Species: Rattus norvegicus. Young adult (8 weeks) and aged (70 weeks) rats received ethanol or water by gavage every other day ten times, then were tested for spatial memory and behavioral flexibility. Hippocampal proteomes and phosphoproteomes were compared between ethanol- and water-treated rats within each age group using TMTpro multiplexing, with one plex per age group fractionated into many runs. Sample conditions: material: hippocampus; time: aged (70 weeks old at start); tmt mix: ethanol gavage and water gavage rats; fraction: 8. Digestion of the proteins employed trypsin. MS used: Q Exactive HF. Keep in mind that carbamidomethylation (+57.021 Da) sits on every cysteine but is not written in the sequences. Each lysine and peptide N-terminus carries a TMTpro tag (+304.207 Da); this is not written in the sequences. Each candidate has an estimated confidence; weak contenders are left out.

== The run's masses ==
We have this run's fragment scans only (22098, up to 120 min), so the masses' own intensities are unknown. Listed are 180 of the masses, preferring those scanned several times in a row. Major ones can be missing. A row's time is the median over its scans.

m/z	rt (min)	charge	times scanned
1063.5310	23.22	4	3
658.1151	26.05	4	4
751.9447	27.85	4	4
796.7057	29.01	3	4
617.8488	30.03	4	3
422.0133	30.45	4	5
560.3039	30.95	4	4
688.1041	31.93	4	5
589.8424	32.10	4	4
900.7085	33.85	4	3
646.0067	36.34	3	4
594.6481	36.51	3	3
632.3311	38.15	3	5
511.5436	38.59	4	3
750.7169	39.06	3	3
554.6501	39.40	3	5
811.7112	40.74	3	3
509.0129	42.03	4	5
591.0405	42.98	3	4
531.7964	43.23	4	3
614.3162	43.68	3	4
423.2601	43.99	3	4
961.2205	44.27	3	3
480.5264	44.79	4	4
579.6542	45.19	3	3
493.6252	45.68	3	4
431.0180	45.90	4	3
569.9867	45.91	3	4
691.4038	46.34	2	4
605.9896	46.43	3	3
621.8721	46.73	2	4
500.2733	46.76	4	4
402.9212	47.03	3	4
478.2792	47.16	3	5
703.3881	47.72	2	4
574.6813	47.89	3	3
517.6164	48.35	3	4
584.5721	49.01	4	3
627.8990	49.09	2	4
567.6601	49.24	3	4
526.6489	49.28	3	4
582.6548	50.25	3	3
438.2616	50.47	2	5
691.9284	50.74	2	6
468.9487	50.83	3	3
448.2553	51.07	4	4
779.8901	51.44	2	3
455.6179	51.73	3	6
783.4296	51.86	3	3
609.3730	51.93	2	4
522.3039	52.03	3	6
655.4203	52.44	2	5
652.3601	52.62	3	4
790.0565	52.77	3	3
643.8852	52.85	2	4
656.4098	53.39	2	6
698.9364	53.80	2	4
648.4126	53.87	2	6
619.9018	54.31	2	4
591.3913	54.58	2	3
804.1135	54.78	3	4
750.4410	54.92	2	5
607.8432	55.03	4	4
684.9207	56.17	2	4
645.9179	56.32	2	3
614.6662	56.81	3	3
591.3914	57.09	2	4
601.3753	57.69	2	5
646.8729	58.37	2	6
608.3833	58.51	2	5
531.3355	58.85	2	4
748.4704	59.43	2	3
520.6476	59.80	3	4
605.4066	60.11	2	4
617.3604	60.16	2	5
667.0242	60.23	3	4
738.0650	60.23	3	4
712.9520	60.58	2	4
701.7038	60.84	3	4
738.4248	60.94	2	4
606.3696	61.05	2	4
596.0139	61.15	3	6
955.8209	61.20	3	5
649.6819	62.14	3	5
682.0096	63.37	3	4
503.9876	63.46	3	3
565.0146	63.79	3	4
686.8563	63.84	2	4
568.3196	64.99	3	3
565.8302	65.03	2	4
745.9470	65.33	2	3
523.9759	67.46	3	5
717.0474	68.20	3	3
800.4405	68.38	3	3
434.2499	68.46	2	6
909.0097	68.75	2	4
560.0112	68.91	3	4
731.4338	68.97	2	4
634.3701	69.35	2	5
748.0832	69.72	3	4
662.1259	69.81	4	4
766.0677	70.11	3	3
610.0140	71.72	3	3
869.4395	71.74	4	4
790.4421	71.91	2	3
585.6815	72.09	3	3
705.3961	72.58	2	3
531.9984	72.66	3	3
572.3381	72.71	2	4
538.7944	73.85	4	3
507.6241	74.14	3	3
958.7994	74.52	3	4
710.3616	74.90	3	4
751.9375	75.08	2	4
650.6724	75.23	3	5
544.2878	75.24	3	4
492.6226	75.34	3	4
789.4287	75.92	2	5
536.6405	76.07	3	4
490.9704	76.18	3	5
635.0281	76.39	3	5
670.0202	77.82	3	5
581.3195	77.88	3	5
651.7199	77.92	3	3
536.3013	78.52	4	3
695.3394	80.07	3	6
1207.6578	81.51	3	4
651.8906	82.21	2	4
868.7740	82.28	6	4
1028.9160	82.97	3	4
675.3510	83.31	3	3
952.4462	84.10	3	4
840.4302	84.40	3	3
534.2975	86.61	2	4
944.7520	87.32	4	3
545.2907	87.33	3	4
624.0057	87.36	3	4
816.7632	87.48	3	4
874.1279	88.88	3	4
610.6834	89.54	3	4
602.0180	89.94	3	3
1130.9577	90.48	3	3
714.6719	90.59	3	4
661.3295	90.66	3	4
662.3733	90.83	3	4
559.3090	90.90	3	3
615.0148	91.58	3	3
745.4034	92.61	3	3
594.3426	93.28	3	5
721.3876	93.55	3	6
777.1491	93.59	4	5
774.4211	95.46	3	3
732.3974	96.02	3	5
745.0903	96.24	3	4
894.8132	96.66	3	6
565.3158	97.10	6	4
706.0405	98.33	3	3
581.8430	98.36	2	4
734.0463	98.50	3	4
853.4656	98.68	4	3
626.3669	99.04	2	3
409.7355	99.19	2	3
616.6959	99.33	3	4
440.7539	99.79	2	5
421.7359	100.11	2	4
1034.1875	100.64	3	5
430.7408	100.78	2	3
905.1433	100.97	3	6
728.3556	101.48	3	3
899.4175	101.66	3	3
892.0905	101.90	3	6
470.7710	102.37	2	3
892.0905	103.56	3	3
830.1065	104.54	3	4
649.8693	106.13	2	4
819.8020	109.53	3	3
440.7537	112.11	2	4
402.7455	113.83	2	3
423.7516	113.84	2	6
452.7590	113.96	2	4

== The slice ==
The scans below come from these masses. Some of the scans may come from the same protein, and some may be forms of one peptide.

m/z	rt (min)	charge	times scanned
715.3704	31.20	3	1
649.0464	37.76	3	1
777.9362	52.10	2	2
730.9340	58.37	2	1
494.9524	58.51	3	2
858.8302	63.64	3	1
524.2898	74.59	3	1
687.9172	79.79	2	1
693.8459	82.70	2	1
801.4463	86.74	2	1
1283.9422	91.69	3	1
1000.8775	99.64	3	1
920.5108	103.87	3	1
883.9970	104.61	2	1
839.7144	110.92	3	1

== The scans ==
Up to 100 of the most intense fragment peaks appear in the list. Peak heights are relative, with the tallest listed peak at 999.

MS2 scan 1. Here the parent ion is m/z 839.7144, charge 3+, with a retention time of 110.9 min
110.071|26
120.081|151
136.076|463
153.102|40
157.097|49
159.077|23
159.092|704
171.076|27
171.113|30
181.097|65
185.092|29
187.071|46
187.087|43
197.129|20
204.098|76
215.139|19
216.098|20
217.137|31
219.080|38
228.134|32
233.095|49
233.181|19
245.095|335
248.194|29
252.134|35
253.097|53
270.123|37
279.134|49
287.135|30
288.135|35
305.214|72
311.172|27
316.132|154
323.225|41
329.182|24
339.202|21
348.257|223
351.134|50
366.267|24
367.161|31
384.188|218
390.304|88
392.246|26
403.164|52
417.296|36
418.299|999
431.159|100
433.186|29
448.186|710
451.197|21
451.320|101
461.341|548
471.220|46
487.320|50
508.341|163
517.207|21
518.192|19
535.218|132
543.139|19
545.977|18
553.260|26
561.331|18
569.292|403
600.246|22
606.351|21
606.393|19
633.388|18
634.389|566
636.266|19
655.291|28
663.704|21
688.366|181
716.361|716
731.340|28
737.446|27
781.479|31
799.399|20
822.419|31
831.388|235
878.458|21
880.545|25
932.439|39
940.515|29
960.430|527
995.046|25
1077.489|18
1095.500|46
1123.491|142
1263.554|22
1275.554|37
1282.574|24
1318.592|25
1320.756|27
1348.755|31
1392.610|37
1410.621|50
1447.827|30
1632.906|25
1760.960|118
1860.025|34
Matched peaks: no assignments
Likeliest peptide: no confident match

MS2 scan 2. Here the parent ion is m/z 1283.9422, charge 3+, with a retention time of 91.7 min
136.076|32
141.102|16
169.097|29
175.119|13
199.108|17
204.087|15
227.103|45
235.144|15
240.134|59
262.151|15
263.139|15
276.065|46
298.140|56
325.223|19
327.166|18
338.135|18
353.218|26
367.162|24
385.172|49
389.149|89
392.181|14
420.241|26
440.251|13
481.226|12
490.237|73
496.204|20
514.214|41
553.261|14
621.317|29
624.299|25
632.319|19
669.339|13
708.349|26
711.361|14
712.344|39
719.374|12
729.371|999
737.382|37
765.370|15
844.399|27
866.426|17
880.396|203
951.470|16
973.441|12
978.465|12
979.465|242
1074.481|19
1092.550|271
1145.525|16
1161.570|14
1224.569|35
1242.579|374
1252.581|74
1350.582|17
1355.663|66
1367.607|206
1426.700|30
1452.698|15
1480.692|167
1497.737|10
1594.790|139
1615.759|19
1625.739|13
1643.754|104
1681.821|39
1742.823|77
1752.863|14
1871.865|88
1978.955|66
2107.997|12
Matched peaks:
136.076	immonium Y
141.102	int(PA-CO)
169.097	int(PA)
175.119	y1
199.108	int(EP-CO)
227.103	int(EP)
235.144	int(YV-CO)
240.134	int(PAA)
262.151	y2
263.139	int(YV)
276.065	int(CD)
298.140	int(PEA)
327.166	int(ASPA)
353.218	int(PAAL)
385.172	int(PEAS)
389.149	int(LCD)
392.181	int(DLY)
420.241	b1
514.214	int(PATED)
553.261	int(PEASPA)
621.317	b3
632.319	y5
708.349	b4
711.361	y6-H2O
712.344	y6-NH3
729.371	y6
765.370	b5
844.399	y7
880.396	b6
951.470	a7
973.441	y8
979.465	b7
1074.481	y9
1092.550	b8
1145.525	y10
1224.569	y11-H2O
1242.579	y11
1252.581	b9
1350.582	b10-NH3
1355.663	y12
1367.607	b10
1426.700	y13
1452.698	a11
1480.692	b11
1497.737	y14
1594.790	y15
1615.759	a12
1625.739	b12-H2O
1643.754	b12
1681.821	y16
1742.823	b13
1752.863	y17
1871.865	b14
1978.955	y19
2107.997	y20
Likeliest peptide: DSNSGDVLCDLYVEPEASPAALPATEDPPCLSR
Certainty: 99%
Source protein: APC membrane recruitment protein 2 (Amer2, A0A0G2JWK6)

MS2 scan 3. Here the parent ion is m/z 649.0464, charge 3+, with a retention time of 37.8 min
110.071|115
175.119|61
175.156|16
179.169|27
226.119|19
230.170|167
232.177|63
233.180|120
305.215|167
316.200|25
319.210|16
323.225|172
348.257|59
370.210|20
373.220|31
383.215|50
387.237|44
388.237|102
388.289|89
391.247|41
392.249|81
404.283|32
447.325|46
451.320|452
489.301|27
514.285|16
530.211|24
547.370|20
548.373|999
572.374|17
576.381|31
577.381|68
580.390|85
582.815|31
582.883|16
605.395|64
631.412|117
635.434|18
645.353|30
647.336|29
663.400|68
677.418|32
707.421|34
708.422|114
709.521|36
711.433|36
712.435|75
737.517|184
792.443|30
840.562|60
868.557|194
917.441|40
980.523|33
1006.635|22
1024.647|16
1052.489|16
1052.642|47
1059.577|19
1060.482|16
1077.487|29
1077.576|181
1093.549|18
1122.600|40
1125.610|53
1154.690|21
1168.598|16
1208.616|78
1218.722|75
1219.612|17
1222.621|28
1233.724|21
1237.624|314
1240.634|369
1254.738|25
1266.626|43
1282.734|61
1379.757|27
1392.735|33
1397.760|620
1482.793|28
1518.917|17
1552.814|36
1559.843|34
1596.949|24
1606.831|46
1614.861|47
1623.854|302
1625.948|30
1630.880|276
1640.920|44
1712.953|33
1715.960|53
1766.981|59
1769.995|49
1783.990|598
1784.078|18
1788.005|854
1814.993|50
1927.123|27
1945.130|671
Matched peaks:
305.215	cleaved tag
451.320	y1
530.211	int(PSTED)
548.373	y2
663.400	y3
709.521	a1
737.517	b1
792.443	y4
840.562	a2
868.557	b2
980.523	y6
1024.647	a4
1052.642	b4
1077.576	y7
1208.616	y8
1254.738	a6
1282.734	b6
1379.757	b7-H2O
1397.760	b7
1945.130	parent
Likeliest peptide: KMPSTEDPK
Certainty: 99%
Source protein: Vacuolar protein sorting 13 homolog D (Vps13d, A0A8I6GHP9)

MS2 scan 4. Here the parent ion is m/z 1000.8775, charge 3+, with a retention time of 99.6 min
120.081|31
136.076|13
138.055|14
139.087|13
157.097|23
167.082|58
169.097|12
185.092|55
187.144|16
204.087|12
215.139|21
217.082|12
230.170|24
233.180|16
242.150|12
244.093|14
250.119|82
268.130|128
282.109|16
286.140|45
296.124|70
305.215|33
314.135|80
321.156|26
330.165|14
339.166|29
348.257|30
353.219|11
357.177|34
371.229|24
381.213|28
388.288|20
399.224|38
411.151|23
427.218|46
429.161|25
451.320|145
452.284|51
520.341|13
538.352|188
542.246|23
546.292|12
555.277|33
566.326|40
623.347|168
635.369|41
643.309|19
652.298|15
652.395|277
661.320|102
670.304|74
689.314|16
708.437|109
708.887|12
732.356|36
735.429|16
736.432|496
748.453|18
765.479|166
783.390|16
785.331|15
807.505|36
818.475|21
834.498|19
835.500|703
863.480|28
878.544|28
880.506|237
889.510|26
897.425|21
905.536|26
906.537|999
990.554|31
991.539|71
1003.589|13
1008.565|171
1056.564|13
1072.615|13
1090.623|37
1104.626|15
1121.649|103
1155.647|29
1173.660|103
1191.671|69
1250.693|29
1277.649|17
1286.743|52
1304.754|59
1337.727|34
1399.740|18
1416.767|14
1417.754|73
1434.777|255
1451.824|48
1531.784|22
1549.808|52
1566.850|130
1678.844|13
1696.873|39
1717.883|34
Matched peaks:
120.081	immonium F
157.097	int(PS-CO)
167.082	int(PS-H2O)
169.097	int(AP)
185.092	int(PS)
187.144	int(TI-CO)
215.139	int(TI)
217.082	int(SE)
242.150	int(LQ)
244.093	int(QD)
268.130	int(PST-H2O)
286.140	int(PST)
296.124	int(PSE-H2O)
305.215	cleaved tag
314.135	int(PSE)
330.165	int(SEL)
357.177	int(LQD)
399.224	int(PSTI)
427.218	int(PSEL)
429.161	int(DPSE)
451.320	y1
452.284	b1
520.341	y2-H2O
538.352	y2
546.292	int(PSTIF)
555.277	int(PSELQ)
566.326	b2
623.347	b3
635.369	y3-NH3
652.395	y3
661.320	int(PSTIFD)
670.304	int(PSELQD)
708.437	a4
708.887	y10-H2O²⁺
736.432	b4
748.453	y4-NH3
765.479	y4
807.505	a5
818.475	b5-NH3
835.500	b5
863.480	y5-NH3
878.544	a6
880.506	y5
889.510	b6-NH3
906.537	b6
990.554	y6-H2O
991.539	y6-NH3
1003.589	b7
1008.565	y6
1072.615	b8-H2O
1090.623	b8
1104.626	y7-NH3
1121.649	y7
1173.660	b9-H2O
1191.671	b9
1250.693	y8
1286.743	b10-H2O
1304.754	b10
1337.727	y9
1416.767	y10-H2O
1417.754	y10-NH3
1434.777	y10
1451.824	b11
1531.784	y11-H2O
1549.808	y11
1566.850	b12
1696.873	y12
Likeliest peptide: FNGIVAPSTIFDPSELQDLNSK
Certainty: 99%
Source protein: Organic cation/carnitine transporter 2 (Slc22a5, O70594)

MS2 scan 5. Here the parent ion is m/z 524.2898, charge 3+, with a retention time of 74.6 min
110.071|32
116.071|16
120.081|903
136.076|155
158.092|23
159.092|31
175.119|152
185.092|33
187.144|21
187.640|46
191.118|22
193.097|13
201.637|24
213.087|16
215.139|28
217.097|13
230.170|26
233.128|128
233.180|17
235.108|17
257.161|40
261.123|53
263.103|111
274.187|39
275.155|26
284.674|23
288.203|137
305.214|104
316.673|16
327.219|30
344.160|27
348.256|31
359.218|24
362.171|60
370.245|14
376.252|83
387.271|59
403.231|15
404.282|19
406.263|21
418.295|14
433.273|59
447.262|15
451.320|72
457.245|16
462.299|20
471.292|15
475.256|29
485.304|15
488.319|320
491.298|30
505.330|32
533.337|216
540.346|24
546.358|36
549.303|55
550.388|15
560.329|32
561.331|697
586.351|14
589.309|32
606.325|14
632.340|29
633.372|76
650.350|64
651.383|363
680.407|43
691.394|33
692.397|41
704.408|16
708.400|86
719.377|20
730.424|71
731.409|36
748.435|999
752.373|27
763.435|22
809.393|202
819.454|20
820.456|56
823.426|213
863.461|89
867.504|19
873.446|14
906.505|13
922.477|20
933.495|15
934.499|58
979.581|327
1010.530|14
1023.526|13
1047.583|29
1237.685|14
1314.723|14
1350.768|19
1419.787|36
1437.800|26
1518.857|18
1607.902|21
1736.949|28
Matched peaks:
120.081	immonium F
136.076	immonium Y
158.092	y1-NH3
175.119	y1
185.092	int(DP-CO)
187.144	int(TL-CO)
213.087	int(DP)
215.139	int(TL)
233.128	int(PY-CO)
235.108	int(FD-CO)
257.161	y2-NH3
261.123	int(PY)
263.103	int(FD)
274.187	y2
305.214	cleaved tag
344.160	int(PYT-H2O)
348.256	a1
362.171	int(PYT)
370.245	y3-NH3
376.252	b1
387.271	y3
433.273	b2
462.299	a3
471.292	y4-NH3
475.256	int(PYTL)
488.319	y4
533.337	a4
561.331	b4
589.309	y11-H2O²⁺
633.372	y5-H2O
651.383	y5
680.407	a5
708.400	b5
730.424	y6-H2O
731.409	y6-NH3
748.435	y6
823.426	b6
863.461	y7
1010.530	y8
Likeliest peptide: AGGAFDPYTLVR
Certainty: 99%
Source protein: Synaptogyrin-1 (Syngr1, Q62876)

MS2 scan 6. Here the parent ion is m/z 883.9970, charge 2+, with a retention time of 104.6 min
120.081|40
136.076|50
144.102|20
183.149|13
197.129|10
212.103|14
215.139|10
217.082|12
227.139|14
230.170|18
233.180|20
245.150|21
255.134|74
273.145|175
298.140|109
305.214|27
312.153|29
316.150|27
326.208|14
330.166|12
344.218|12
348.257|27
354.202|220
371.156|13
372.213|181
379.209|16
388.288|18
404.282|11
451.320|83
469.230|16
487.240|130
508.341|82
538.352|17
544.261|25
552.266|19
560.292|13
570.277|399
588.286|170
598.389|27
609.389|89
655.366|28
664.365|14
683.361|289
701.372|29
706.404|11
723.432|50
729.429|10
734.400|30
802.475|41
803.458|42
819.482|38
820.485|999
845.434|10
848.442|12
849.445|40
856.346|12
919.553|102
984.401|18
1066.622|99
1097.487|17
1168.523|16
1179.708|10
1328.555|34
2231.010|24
Matched peaks: no assignments
Likeliest peptide: no confident match

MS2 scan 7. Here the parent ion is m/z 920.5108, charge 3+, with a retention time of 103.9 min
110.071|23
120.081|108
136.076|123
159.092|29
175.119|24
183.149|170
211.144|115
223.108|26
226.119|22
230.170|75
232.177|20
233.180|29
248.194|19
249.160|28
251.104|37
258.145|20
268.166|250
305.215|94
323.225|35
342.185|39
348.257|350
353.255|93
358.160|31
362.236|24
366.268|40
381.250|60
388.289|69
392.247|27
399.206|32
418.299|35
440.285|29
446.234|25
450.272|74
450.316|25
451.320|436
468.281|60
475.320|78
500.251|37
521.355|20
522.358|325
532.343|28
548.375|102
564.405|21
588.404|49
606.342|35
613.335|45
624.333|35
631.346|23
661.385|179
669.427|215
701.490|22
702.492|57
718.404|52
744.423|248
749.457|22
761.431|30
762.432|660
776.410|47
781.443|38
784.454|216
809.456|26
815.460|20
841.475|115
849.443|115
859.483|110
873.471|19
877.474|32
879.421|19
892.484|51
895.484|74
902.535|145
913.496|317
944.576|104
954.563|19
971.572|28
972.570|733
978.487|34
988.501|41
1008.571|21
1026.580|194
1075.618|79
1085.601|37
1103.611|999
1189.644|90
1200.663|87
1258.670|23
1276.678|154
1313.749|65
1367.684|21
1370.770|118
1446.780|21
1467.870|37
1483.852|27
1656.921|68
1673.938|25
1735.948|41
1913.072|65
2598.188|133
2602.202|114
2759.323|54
Matched peaks:
120.081	immonium F
136.076	immonium Y
183.149	int(PI-CO)
211.144	int(PI)
223.108	int(SY-CO)
251.104	int(SY)
258.145	int(GIS)
268.166	int(PLG)
305.215	cleaved tag
342.185	int(PIM)
358.160	int(IED)
362.236	b1
381.250	int(PLGI)
399.206	int(MPLG)
451.320	y1
468.281	int(PLGIS)
475.320	b2
522.358	y2
532.343	b3
631.346	int(PLGISY)
661.385	b4
669.427	y3
744.423	b5-H2O
762.432	b5
784.454	y4
841.475	b6-H2O
859.483	b6
895.484	y5-H2O
913.496	y5
944.576	a7
954.563	b7-H2O
972.570	b7
1008.571	y6-H2O
1026.580	y6
1075.618	a8
1085.601	b8-H2O
1103.611	b8
1189.644	y7
1200.663	b9
1258.670	y8-H2O
1276.678	y8
1313.749	b10
1370.770	b11
1446.780	y10
1483.852	b12
1656.921	y12
Likeliest peptide: GIGETPIMPLGISYIEDFAK
Certainty: 99%
Source protein: Solute carrier organic anion transporter family member 1A5 (Slco1a5, O88397) (or a close relative)

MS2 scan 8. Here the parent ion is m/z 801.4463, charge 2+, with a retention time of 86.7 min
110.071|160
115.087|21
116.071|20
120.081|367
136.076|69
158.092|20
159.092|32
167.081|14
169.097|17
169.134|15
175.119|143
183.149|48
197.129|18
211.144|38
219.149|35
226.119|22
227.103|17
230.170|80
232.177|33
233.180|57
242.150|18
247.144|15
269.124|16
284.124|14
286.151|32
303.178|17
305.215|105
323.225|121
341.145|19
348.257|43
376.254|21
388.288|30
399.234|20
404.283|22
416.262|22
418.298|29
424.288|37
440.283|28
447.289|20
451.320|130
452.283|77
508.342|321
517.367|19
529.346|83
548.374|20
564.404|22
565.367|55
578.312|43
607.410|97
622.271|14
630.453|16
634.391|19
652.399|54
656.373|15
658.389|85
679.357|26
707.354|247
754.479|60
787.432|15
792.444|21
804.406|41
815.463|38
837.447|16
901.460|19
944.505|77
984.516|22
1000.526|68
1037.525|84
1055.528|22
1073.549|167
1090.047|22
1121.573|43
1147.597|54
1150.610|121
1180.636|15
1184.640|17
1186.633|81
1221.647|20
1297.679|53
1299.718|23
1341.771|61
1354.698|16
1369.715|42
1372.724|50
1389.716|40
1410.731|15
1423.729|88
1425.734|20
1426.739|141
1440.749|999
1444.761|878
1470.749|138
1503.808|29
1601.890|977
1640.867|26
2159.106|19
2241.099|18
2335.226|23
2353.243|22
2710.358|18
Matched peaks:
120.081	immonium F
136.076	immonium Y
158.092	y1-NH3
175.119	y1
286.151	y2-NH3
303.178	y2
305.215	cleaved tag
399.234	y3-NH3
416.262	y3
424.288	a1
452.283	b1
529.346	y4
565.367	b2
634.391	b3-H2O
652.399	b3
658.389	y5
787.432	y6
792.444	parent-H2O²⁺
815.463	b4
944.505	b5
1037.525	y8
1073.549	b6
1150.610	y9
1186.633	b7
1299.718	b8
1601.890	parent
Likeliest peptide: FLSYEELLQR
Certainty: 99%
Source protein: Inter-alpha-trypsin inhibitor heavy chain 5 (Itih5, M0RAR2)

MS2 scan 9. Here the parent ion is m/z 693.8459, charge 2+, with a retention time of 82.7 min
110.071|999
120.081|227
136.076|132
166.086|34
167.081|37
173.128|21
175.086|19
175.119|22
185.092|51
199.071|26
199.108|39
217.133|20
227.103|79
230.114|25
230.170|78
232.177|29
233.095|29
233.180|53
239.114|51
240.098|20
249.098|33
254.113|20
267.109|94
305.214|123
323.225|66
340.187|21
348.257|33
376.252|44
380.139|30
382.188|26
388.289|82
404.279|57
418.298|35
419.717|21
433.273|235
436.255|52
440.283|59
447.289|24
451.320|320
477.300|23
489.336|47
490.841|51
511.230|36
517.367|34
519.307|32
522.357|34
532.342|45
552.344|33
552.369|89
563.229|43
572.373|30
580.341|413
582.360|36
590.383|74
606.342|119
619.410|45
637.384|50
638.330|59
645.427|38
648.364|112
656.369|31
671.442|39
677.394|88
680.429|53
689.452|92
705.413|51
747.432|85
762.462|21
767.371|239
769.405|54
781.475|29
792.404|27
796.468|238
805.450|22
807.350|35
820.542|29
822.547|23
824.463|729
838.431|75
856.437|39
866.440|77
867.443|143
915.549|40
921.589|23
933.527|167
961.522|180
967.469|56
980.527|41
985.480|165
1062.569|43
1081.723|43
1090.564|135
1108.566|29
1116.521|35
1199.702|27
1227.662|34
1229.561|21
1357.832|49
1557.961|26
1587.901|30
Matched peaks:
110.071	immonium H
120.081	immonium F
166.086	y1
305.214	cleaved tag
382.188	int(PFH)
433.273	b1
511.230	int(PFHE)
552.344	a2
563.229	y4
580.341	b2
677.394	b3
796.468	a4
807.350	y6
824.463	b4
933.527	a5
961.522	b5
1062.569	a6
1090.564	b6
Likeliest peptide: QFPFHEMF
Certainty: 98%
Source protein: TBC1 domain family, member 10b (Predicted) (Tbc1d10b, A6I9M3)

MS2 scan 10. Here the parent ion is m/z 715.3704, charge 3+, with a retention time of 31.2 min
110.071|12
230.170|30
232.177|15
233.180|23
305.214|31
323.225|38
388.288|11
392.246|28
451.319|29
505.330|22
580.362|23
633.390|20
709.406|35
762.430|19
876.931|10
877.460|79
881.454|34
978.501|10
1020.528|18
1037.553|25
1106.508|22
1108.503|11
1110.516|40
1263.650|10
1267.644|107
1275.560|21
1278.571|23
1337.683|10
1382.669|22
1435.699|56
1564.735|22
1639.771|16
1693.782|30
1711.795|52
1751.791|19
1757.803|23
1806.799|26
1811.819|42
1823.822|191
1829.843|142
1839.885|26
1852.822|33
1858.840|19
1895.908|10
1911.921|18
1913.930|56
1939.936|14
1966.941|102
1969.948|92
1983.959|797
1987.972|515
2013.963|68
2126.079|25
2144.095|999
Matched peaks:
305.214	cleaved tag
392.246	b1
451.319	y1
505.330	b2
580.362	y2
633.390	b3
709.406	y3
762.430	b4
876.931	y12²⁺
877.460	b5
881.454	y5
978.501	b6
1020.528	y6-NH3
1037.553	y6
1263.650	b8
1267.644	y8
1382.669	y9
1435.699	b10
1564.735	b11
1639.771	y11
1693.782	b12
2144.095	parent
Likeliest peptide: SIQEDTERGDEEK
Certainty: 90%
Source protein: EH domain binding protein 1 (Ehbp1, F1LVX2)

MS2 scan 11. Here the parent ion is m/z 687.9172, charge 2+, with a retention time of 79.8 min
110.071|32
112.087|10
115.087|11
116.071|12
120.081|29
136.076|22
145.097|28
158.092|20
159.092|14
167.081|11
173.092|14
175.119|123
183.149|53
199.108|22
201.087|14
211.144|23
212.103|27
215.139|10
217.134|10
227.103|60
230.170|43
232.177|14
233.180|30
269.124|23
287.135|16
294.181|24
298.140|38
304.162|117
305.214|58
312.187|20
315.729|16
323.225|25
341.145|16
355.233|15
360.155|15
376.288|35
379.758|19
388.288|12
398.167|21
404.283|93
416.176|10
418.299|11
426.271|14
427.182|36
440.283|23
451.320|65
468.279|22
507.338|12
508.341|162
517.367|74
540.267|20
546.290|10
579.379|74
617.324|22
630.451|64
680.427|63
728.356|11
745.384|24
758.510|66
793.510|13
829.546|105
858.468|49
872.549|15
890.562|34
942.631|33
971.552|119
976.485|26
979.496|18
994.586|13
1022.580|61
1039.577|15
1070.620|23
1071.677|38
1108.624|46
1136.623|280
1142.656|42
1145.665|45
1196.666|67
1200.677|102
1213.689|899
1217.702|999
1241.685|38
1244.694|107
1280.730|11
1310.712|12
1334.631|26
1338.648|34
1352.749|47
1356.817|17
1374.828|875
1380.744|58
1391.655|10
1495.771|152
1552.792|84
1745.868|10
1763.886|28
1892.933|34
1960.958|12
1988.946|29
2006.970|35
Matched peaks:
112.087	immonium R-NH3
158.092	y1-NH3
175.119	y1
287.135	y2-NH3
304.162	y2
305.214	cleaved tag
376.288	a1
404.283	b1
416.176	y3-NH3
517.367	b2
546.290	y4
617.324	y5
630.451	b3
728.356	y6-NH3
745.384	y6
758.510	b4
829.546	b5
858.468	y7
942.631	b6
971.552	y8
1071.677	b7
1374.828	parent
Likeliest peptide: VLLQALEER
Certainty: 99%
Source protein: Vacuolar protein sorting 13 homolog D (Vps13d, A0A8I6GHP9)

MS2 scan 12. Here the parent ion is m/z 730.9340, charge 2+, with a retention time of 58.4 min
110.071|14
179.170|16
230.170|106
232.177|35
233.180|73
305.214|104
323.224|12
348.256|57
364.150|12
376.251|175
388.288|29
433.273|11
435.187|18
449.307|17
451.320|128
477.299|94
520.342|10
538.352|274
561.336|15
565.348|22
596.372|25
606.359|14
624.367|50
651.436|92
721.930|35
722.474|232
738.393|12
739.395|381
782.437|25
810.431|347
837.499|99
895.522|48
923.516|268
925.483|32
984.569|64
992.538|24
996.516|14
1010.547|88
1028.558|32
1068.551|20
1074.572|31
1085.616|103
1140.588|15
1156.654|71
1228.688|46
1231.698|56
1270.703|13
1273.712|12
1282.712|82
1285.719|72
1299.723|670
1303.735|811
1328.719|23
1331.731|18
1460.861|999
Matched peaks:
305.214	cleaved tag
348.256	a1
364.150	int(TFD)
376.251	b1
435.187	int(TFDA)
449.307	a2
451.320	y1
477.299	b2
520.342	y2-H2O
538.352	y2
596.372	a3
606.359	b3-H2O
624.367	b3
651.436	y3
721.930	parent-H2O²⁺
722.474	y4
739.395	b4
782.437	a5
810.431	b5
837.499	y5
895.522	a6
923.516	b6
984.569	y6
992.538	b7-H2O
1010.547	b7
1085.616	y7
1460.861	parent
Likeliest peptide: ATFDAISK
Certainty: 99%
Source protein: Small ribosomal subunit protein uS5 (Rps2, P27952)

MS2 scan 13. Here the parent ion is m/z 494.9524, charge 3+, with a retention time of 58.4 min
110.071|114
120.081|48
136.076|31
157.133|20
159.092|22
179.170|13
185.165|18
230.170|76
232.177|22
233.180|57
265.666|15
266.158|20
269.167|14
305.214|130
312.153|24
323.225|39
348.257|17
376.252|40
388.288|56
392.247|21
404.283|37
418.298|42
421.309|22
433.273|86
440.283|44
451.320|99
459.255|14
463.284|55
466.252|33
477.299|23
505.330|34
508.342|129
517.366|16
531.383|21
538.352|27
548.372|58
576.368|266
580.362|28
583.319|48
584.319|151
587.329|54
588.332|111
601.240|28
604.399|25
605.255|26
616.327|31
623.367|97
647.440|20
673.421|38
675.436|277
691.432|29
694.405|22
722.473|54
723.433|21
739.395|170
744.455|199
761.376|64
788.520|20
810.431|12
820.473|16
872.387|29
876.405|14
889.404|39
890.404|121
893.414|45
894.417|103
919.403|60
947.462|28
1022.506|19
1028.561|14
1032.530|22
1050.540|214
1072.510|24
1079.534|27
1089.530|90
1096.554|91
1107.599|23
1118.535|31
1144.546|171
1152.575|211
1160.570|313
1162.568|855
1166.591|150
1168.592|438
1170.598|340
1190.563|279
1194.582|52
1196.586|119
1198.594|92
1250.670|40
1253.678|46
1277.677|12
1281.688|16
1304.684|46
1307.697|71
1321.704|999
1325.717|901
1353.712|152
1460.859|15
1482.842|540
Matched peaks: no assignments
Likeliest peptide: unidentified

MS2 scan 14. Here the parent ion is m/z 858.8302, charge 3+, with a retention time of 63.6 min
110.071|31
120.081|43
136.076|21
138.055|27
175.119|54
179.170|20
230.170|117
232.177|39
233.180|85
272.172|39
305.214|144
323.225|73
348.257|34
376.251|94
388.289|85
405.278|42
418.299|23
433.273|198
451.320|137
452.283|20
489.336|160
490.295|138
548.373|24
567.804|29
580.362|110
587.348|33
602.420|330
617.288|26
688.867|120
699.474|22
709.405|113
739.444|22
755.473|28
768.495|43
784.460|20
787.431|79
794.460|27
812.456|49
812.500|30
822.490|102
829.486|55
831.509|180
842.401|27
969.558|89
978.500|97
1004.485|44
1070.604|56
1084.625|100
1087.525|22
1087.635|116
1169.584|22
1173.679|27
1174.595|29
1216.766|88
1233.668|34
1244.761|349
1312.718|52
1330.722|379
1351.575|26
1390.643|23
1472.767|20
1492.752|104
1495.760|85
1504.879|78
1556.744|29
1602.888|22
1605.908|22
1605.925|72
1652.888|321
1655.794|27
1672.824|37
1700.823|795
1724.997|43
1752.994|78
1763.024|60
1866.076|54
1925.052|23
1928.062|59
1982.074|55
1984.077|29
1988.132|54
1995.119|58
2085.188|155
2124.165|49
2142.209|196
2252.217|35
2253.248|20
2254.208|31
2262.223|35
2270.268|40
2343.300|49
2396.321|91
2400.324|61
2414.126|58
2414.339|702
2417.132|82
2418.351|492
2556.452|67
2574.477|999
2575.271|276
Matched peaks:
120.081	immonium F
136.076	immonium Y
305.214	cleaved tag
405.278	a1
433.273	b1
451.320	y1
490.295	b2
580.362	y2
587.348	b3
709.405	y3
755.473	int(PPQK)
784.460	a5
812.456	b5
822.490	y4
969.558	y5
1070.604	y6
1216.766	a6
1233.668	y7
1244.761	b6
1312.718	y8-H2O
1330.722	y8
1504.879	b8
1605.925	b9
1724.997	a10
1752.994	b10
1763.024	y9
1866.076	b11
1988.132	y11
1995.119	b12
2085.188	y12
2124.165	b13
2142.209	y13
2574.477	parent
Likeliest peptide: QGPPQKPYTFLEEK
Certainty: 99%
Source protein: Striated muscle-specific serine/threonine-protein kinase (Speg, Q63638)

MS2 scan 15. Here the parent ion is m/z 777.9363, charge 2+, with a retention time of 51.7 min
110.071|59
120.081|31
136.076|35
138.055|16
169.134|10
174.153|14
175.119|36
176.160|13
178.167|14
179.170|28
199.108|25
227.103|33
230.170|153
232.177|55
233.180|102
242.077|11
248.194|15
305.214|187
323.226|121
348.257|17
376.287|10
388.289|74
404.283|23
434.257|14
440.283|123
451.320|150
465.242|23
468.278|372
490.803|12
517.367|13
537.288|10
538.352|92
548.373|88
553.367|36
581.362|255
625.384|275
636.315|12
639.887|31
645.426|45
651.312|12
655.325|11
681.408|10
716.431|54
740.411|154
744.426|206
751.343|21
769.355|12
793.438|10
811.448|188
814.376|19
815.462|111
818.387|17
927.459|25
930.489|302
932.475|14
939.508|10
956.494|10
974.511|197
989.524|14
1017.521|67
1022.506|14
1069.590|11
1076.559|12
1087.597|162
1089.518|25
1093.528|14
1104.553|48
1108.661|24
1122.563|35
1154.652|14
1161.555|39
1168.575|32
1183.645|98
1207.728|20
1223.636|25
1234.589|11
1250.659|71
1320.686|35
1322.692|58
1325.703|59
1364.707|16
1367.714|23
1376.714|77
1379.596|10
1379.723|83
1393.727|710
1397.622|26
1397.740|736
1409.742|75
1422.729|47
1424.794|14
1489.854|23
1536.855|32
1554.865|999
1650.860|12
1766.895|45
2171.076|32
Matched peaks:
136.076	immonium Y
305.214	cleaved tag
440.283	a1
451.320	y1
468.278	b1
538.352	y2
553.367	a2
581.362	b2
625.384	y3
716.431	a3
740.411	y4
744.426	b3
793.438	y5-H2O
811.448	y5
815.462	b4
930.489	b5
956.494	y6-H2O
974.511	y6
989.524	a6
1017.521	b6
1069.590	y7-H2O
1076.559	a7
1087.597	y7
1104.553	b7
1554.865	parent
Likeliest peptide: YLYADSSK
Certainty: 99%
Source protein: EH domain binding protein 1 (Ehbp1, F1LVX2)

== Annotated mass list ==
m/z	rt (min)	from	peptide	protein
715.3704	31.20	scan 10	SIQEDTERGDEEK	Ehbp1
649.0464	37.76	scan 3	KMPSTEDPK	Vps13d
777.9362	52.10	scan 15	YLYADSSK	Ehbp1
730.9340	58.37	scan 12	ATFDAISK	Rps2
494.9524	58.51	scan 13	not assigned	-
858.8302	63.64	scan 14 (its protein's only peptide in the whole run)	QGPPQKPYTFLEEK	Speg (rests on one peptide)
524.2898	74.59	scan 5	AGGAFDPYTLVR	Syngr1
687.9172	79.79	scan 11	VLLQALEER	Vps13d
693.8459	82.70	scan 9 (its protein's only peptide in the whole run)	QFPFHEMF	Tbc1d10b (rests on one peptide)
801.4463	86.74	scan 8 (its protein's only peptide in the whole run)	FLSYEELLQR	Itih5 (rests on one peptide)
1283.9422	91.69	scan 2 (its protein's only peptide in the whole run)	DSNSGDVLCDLYVEPEASPAALPATEDPPCLSR	Amer2 (rests on one peptide)
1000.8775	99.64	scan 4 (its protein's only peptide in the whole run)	FNGIVAPSTIFDPSELQDLNSK	Slc22a5 (rests on one peptide)
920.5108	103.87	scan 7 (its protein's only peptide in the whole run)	GIGETPIMPLGISYIEDFAK	Slco1a5 (or a close relative) (rests on one peptide)
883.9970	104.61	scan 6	not assigned	-
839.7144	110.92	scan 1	not assigned	-

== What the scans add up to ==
- Scans 3 and 11: 2 peptides of Vacuolar protein sorting 13 homolog D (Vps13d, A0A8I6GHP9). These scans cover residues 112-120 and 2092-2100 of its 4390 residues.
- Scans 10 and 15: 2 peptides of EH domain binding protein 1 (Ehbp1, F1LVX2). These scans cover residues 353-360 and 1034-1046 of its 1227 residues.